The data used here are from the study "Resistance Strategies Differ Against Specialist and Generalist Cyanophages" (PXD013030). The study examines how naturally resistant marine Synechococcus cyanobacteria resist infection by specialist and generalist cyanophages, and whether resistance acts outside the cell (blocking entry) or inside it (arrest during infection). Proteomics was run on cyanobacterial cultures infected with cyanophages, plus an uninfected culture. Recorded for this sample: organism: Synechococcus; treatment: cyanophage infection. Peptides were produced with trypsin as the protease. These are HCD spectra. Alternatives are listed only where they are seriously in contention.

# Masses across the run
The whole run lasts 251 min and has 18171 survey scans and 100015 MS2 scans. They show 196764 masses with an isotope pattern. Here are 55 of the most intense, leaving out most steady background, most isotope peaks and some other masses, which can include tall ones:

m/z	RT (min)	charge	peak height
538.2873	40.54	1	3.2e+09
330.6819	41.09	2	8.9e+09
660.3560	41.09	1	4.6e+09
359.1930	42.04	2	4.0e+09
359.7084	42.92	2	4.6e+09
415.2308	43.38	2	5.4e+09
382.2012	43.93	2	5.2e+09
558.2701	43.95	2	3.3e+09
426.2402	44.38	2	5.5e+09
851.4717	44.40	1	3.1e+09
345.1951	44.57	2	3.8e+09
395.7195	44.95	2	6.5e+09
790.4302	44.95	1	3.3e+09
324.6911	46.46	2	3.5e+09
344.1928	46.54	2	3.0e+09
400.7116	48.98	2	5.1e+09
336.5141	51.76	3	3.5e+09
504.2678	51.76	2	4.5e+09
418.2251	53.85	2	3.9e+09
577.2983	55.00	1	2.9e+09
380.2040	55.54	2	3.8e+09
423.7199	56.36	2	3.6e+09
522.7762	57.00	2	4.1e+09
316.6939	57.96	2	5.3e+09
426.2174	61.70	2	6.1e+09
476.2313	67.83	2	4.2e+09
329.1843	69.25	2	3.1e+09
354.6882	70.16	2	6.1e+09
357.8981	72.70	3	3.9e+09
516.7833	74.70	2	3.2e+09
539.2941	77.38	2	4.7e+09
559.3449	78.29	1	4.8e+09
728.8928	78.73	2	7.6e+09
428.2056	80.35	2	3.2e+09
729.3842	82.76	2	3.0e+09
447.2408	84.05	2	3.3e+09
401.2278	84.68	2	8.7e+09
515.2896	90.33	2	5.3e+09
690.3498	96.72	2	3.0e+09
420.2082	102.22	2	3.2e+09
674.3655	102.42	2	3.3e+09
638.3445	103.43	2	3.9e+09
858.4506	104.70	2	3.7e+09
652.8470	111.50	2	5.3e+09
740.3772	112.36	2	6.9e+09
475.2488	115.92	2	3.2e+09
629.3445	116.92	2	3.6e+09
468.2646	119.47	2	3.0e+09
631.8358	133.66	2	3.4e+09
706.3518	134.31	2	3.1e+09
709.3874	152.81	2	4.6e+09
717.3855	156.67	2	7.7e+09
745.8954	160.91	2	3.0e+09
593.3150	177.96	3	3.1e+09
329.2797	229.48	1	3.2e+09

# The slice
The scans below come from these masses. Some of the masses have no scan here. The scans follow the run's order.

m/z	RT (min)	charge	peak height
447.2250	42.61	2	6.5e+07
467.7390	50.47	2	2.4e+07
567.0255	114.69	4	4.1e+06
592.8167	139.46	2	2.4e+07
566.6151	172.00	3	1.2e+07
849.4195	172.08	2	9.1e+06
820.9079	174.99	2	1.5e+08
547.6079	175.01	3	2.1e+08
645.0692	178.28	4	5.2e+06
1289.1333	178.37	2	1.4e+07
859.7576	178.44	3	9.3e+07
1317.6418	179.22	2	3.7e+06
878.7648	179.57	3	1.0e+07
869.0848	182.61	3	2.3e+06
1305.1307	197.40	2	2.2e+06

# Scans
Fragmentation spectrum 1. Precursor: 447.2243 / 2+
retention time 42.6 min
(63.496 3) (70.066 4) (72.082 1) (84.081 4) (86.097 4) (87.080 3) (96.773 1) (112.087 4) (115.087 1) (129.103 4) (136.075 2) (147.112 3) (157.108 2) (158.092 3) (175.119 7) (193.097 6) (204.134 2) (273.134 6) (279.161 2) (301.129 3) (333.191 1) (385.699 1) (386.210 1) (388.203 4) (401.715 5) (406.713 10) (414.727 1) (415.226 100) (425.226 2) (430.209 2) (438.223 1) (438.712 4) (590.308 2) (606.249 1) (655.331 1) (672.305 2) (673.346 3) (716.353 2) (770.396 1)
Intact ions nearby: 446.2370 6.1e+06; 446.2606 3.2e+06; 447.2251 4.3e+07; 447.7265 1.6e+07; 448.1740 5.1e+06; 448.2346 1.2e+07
Peptide: RM[Oxidation]AAC[Carbamidomethyl]LR
Posterior probability: 0.90
Fragment assignments: imm. L/I = 86.097, imm. R-NH3 = 112.087, y1-H2O = 157.108, y1-NH3 = 158.092, y1 = 175.119, prec-CH4SO++ = 415.226, prec-H2O++ = 438.223, prec-NH3++ = 438.712, y5 = 590.308, b5 = 606.249, b6-CH4SO = 655.331, y6-CH4SO = 673.346

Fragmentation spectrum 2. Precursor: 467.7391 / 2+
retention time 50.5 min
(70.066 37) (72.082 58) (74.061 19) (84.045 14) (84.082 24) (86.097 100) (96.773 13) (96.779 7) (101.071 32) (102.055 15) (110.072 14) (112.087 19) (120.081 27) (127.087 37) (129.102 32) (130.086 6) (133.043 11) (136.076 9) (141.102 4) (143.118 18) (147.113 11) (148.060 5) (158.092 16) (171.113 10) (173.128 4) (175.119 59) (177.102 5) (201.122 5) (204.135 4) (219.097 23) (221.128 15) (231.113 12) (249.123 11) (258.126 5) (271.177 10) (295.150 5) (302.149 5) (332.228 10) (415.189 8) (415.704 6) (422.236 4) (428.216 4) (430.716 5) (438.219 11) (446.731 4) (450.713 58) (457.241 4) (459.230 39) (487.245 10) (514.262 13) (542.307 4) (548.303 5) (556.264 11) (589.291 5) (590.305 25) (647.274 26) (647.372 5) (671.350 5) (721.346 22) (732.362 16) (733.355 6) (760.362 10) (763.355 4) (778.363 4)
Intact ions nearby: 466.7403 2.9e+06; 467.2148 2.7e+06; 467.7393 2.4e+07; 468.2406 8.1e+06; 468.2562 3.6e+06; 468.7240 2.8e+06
Against scan 1, this peptide measures about 41.03 Da heavier. Recurring here: that scan's y1 and y5. Moved by the same mass: scan 1's b5 to 647.274.
Peptide: [Carbamidomethyl]-RMAAC[Carbamidomethyl]LR
Posterior probability: 0.55
Could also be: RM[Carbamidomethyl]AAC[Carbamidomethyl]LR (0.10)
Fragment assignments for the leading candidate: imm. L/I = 86.097, imm. R-NH3 = 112.087, imm. C(cam) = 133.043, y1-NH3 = 158.092, y1 = 175.119, y2-NH3 = 271.177, prec-NH3++ = 459.230, b4 = 487.245, y5 = 590.305, b5 = 647.274, y6 = 721.346, a6 = 732.362, b6 = 760.362

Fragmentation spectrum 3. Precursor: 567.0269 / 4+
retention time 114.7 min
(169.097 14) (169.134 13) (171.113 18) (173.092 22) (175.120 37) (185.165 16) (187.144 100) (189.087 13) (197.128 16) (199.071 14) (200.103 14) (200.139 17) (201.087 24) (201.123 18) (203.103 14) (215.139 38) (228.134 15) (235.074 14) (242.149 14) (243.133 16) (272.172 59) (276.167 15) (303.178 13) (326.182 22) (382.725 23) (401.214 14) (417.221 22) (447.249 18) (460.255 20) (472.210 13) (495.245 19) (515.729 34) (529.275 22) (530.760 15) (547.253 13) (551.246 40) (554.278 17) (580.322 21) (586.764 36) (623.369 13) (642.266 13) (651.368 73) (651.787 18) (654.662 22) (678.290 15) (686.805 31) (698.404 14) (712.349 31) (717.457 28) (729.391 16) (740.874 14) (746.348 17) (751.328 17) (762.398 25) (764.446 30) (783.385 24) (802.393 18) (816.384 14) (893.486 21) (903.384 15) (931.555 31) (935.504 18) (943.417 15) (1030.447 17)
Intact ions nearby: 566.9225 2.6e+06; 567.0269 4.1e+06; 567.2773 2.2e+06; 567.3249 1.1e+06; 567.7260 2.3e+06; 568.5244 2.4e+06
Peptide: GRPTPAALEAEAASC[Carbamidomethyl]AGTHGQGR
Posterior probability: 0.99
Fragment assignments: y1 = 175.120, b7++ = 326.182, b8++ = 382.725, y4 = 417.221, b9++ = 447.249, y9++ = 472.210, y10++ = 515.729, y11++ = 551.246, y5 = 554.278, b6 = 580.322, y12++ = 586.764, b7 = 651.368, y14-NH3++ = 678.290, y14++ = 686.805, y7 = 712.349, y15++ = 751.328, b8 = 764.446, y8 = 783.385, b9 = 893.486, y9 = 943.417, y10 = 1030.447

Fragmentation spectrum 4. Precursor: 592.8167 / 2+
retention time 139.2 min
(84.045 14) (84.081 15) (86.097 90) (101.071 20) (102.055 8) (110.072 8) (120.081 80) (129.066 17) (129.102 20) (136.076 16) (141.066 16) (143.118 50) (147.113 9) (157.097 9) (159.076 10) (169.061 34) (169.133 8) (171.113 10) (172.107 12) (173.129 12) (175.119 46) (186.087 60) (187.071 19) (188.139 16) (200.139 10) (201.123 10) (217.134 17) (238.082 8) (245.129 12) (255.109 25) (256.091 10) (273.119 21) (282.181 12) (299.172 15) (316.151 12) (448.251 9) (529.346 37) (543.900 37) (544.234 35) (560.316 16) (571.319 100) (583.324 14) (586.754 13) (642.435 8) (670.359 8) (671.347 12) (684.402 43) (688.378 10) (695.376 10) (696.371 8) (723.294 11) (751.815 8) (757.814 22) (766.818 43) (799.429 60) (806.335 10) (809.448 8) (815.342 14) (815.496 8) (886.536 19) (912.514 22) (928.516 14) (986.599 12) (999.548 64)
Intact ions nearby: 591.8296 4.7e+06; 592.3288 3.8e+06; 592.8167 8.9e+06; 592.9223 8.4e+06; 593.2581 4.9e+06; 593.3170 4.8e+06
Peptide: no confident match

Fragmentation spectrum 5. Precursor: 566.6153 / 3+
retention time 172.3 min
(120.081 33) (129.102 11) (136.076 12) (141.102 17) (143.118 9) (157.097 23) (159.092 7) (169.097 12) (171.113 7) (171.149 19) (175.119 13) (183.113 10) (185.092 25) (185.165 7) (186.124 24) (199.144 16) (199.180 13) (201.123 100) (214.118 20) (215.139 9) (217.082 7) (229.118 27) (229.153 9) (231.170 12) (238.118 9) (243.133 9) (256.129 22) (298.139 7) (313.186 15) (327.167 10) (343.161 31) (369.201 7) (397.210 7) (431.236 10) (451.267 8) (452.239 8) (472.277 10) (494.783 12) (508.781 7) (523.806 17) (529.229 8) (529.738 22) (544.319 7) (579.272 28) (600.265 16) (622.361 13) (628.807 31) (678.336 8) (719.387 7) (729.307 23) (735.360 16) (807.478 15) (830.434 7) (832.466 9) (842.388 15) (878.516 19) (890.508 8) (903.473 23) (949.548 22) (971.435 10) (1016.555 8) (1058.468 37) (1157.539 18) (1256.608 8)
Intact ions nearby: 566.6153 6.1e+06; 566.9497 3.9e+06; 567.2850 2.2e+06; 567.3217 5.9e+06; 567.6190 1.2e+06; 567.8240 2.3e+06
Peptide: DLNVVVSELEAC[Carbamidomethyl]H[Carbamidomethyl]R
Posterior probability: 0.90
Fragment assignments: int. VV-CO = 171.149, y1 = 175.119, int. NV-CO = 186.124, int. VV = 199.144, a2 = 201.123, int. NV = 214.118, int. EL-CO = 215.139, int. SE = 217.082, b2 = 229.118, int. EL = 243.133, int. NVV = 313.186, b3 = 343.161, y2 = 369.201, y3 = 529.229, y8++ = 529.738, y9++ = 579.272, y4 = 600.265, b6-H2O = 622.361, y10++ = 628.807, y11++ = 678.336, y5 = 729.307, y12++ = 735.360, y6 = 842.388, y7 = 971.435, y8 = 1058.468, y9 = 1157.539, y10 = 1256.608

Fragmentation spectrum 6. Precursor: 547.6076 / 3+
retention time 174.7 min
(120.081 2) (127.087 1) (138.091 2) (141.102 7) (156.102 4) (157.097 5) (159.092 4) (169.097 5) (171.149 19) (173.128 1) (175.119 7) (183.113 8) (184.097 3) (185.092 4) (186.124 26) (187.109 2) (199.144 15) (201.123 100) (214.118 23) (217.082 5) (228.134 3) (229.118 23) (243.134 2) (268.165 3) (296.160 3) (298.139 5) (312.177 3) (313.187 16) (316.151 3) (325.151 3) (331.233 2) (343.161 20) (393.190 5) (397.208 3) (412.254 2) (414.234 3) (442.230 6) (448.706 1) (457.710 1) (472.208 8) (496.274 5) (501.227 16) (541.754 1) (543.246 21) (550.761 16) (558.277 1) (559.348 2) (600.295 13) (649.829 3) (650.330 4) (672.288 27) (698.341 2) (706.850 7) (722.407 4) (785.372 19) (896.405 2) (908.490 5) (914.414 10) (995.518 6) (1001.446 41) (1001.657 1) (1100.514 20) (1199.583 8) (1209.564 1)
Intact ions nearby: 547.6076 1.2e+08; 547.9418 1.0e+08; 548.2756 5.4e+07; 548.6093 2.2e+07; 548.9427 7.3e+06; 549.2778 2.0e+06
Against scan 5, this peptide measures about 57.02 Da lighter. Recurring here: scan 5's b2, b3 and y1. Shifted by that mass: that scan's y2 to 312.177, y3 to 472.208, y4 to 543.246, y5 to 672.288, y6 to 785.372.
Peptide: DLNVVVSELEAC[Carbamidomethyl]HR
Posterior probability: 0.99
Fragment assignments: int. VS-H2O = 169.097, int. VV-CO = 171.149, y1 = 175.119, int. NV-CO = 186.124, int. VS = 187.109, int. VV = 199.144, a2 = 201.123, int. NV = 214.118, int. SE = 217.082, int. LN = 228.134, b2 = 229.118, int. EL = 243.134, int. VSE-H2O = 298.139, y2 = 312.177, int. NVV = 313.187, int. VSE = 316.151, b3-H2O = 325.151, b3 = 343.161, y6++ = 393.190, int. NVVV = 412.254, a4 = 414.234, b4 = 442.230, y7-H2O++ = 448.706, y7++ = 457.710, y3 = 472.208, y8++ = 501.227, y9-H2O++ = 541.754, y4 = 543.246, y9++ = 550.761, y10++ = 600.295, y11++ = 649.829, y11++ 13C = 650.330, y5 = 672.288, y12-NH3++ = 698.341, y12++ = 706.850, y6 = 785.372, y7-H2O = 896.405, y7 = 914.414, y8 = 1001.446, y9 = 1100.514, y10 = 1199.583

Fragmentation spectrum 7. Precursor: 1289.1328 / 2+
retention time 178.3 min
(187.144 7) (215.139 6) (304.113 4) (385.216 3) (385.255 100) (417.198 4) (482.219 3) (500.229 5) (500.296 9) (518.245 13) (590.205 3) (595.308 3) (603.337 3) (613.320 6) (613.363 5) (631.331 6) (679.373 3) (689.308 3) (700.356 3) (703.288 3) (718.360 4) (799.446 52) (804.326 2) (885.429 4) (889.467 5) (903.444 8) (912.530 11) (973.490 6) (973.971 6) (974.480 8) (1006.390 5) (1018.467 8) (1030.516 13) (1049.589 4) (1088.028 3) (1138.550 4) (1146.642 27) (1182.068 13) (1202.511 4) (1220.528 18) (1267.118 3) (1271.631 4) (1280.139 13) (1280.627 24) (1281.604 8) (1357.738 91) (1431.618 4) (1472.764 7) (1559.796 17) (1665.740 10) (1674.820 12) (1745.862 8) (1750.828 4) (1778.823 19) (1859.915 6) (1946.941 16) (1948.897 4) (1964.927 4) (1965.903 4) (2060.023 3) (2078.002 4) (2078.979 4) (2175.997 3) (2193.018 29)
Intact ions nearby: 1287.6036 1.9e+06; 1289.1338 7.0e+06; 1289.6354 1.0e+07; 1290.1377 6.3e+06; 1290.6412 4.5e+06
Peptide: TISTDISNADSDPNPHIWLDPIR
Posterior probability: 0.99
Fragment assignments: a2 = 187.144, b2 = 215.139, int. STD = 304.113, y3 = 385.255, int. ISTD = 417.198, b5 = 518.245, a6 = 603.337, b6-H2O = 613.320, y5 = 613.363, b6 = 631.331, y11++ = 679.373, b7-H2O = 700.356, b7 = 718.360, y6 = 799.446, b9-H2O = 885.429, b9 = 903.444, y7 = 912.530, y17++ = 973.971, y17++ 13C = 974.480, b10 = 1018.467, y18++ = 1030.516, y8 = 1049.589, y19++ = 1088.028, y20++ = 1138.550, y9 = 1146.642, y21++ = 1182.068, b12-H2O = 1202.511, b12 = 1220.528, prec-H2O++ = 1280.139, prec-NH3++ = 1280.627, y11 = 1357.738, b14 = 1431.618, y12 = 1472.764, y13 = 1559.796, b16 = 1665.740, y14 = 1674.820, y15 = 1745.862, a17 = 1750.828, b17 = 1778.823, y16 = 1859.915, y17 = 1946.941, y18 = 2060.023, b19 = 2078.002, b20-NH3 = 2175.997, b20 = 2193.018

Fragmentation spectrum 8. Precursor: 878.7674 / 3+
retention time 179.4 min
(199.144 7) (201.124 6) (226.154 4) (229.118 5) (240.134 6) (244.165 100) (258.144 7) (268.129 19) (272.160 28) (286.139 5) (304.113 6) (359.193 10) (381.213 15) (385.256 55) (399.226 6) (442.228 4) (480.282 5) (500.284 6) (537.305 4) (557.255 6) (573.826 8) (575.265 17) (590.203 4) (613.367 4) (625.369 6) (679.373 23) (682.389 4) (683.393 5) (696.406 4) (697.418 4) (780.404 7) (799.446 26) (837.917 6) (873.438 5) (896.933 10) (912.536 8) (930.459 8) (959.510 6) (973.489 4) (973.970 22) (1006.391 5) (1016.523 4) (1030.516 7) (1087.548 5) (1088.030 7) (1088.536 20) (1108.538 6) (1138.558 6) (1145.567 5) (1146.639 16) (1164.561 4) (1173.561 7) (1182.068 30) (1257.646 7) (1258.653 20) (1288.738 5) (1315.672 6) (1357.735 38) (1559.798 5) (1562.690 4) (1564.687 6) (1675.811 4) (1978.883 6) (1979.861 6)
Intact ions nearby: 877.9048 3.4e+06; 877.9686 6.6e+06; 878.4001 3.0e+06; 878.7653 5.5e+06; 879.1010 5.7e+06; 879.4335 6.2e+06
Against scan 7, the neutral mass is about 57.03 Da heavier. Shared peaks include scan 7's y11, y11++, y13, y17++, y18++, y19++, y20++ and y21++. Moved by the same mass: that scan's b2 to 272.160, b5 to 575.265.
Peptide: [Carbamidomethyl]-TISTDISNADSDPNPHIWLDPIR
Posterior probability: 0.60
Fragment assignments: int. IS = 201.124, int. DI = 229.118, a2 = 244.165, b2 = 272.160, int. STD = 304.113, b3 = 359.193, y3 = 385.256, b4-H2O = 442.228, y4 = 500.284, b5-H2O = 557.255, y9++ = 573.826, b5 = 575.265, y5 = 613.367, y11++ = 679.373, y13++ = 780.404, y6 = 799.446, y14++ = 837.917, y15++ = 873.438, y7 = 912.536, y16++ = 930.459, y17++ = 973.970, y18++ = 1030.516, y19++ = 1088.030, y20++ = 1138.558, y9 = 1146.639, y21-NH3++ = 1173.561, y21++ = 1182.068, y11 = 1357.735, y13 = 1559.798

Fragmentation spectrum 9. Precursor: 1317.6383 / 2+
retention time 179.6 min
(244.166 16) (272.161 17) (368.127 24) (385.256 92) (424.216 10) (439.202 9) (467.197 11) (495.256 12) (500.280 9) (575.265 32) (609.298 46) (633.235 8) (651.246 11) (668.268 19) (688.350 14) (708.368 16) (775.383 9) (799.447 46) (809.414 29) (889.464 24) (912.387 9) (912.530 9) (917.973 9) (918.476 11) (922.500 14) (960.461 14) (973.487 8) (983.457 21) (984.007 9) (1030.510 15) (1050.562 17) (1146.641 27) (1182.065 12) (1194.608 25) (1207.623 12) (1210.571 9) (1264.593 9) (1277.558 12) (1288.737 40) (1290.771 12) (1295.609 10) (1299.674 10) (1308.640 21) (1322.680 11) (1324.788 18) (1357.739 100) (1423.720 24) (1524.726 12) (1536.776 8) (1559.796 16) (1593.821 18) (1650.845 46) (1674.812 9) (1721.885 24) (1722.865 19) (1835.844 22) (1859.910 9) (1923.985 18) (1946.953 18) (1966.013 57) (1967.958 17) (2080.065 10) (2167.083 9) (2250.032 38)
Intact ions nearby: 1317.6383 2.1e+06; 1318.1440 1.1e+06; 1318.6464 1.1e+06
Peptide: [Carbamidomethyl]-TISTDISNADSDPNPHIWLDPIR
Posterior probability: 0.45
Fragment assignments: a2 = 244.166, b2 = 272.161, y3 = 385.256, y4 = 500.280, b5 = 575.265, b6 = 688.350, b7 = 775.383, y6 = 799.447, y7 = 912.530, b9 = 960.461, y18++ = 1030.510, y9 = 1146.641, y21++ = 1182.065, b12 = 1277.558, prec-H2O++ = 1308.640, y11 = 1357.739, y13 = 1559.796, y14 = 1674.812, b17 = 1835.844, y16 = 1859.910, y17 = 1946.953, b20 = 2250.032

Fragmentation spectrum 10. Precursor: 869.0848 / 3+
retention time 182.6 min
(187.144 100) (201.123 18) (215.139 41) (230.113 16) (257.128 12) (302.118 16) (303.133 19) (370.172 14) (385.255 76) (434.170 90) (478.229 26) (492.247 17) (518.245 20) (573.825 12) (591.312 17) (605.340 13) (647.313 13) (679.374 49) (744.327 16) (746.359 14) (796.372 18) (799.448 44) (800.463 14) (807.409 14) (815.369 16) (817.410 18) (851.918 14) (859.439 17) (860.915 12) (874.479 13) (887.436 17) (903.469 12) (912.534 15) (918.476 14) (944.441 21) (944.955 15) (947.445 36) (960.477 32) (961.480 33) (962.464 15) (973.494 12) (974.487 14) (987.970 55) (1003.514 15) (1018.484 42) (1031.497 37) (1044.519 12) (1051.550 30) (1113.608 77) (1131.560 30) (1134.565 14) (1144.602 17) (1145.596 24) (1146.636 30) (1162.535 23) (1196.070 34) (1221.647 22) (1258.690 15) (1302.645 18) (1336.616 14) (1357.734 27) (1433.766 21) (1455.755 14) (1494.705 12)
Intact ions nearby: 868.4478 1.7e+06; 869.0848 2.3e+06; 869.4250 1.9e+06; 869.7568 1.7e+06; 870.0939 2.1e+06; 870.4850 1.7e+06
Relative to scan 7, the neutral mass is about 27.98 Da heavier. Recurring here: scan 7's b5, b10, y3, y6, y7, y9, y11 and y11++. Shifted by that mass, divided by the ion's charge: that scan's y17++ to 987.970, y18++ to 1044.519, y21++ to 1196.070.
Peptide: TISTDISNADS[Formyl]DPNPHIWLDPIR
Posterior probability: 0.85
Fragment assignments: a2 = 187.144, b2 = 215.139, y3 = 385.255, b5 = 518.245, y9++ = 573.825, y11++ = 679.374, y6 = 799.448, b8-NH3 = 815.369, y14++ = 851.918, y15++ = 887.436, y7 = 912.534, y16++ = 944.441, y17++ = 987.970, b10 = 1018.484, y18++ = 1044.519, y9 = 1146.636, y21++ = 1196.070, y11 = 1357.734, y12-NH3 = 1455.755

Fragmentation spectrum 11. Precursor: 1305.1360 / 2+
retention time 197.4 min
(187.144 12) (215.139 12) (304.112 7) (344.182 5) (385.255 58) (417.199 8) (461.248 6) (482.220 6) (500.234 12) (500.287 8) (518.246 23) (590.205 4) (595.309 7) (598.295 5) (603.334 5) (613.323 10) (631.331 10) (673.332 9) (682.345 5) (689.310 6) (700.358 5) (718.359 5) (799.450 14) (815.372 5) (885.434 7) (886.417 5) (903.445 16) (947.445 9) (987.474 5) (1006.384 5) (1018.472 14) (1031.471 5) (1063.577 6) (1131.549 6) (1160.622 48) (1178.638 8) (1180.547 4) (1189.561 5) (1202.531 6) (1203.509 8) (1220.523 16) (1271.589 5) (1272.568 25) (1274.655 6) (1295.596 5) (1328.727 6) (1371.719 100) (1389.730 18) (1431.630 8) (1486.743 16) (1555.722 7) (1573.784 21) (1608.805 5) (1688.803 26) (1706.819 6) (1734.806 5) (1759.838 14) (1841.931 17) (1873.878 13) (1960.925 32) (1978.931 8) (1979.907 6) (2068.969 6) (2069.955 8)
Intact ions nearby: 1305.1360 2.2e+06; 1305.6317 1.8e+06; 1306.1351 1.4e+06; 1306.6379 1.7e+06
Peptide: no confident match

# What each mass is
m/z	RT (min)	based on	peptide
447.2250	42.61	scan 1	RM[Oxidation]AAC[Carbamidomethyl]LR
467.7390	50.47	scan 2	[Carbamidomethyl]-RMAAC[Carbamidomethyl]LR (uncertain)
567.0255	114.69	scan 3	GRPTPAALEAEAASC[Carbamidomethyl]AGTHGQGR
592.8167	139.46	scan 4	unknown
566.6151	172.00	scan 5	DLNVVVSELEAC[Carbamidomethyl]H[Carbamidomethyl]R
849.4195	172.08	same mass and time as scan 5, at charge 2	DLNVVVSELEAC[Carbamidomethyl]H[Carbamidomethyl]R
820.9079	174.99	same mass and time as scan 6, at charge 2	DLNVVVSELEAC[Carbamidomethyl]HR
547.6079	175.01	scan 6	DLNVVVSELEAC[Carbamidomethyl]HR
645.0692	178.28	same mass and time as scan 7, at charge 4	TISTDISNADSDPNPHIWLDPIR
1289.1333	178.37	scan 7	TISTDISNADSDPNPHIWLDPIR
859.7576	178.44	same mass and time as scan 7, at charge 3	TISTDISNADSDPNPHIWLDPIR
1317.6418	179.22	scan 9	[Carbamidomethyl]-TISTDISNADSDPNPHIWLDPIR (only a guess)
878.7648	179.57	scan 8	[Carbamidomethyl]-TISTDISNADSDPNPHIWLDPIR (uncertain)
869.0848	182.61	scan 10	TISTDISNADS[Formyl]DPNPHIWLDPIR
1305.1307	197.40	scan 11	unknown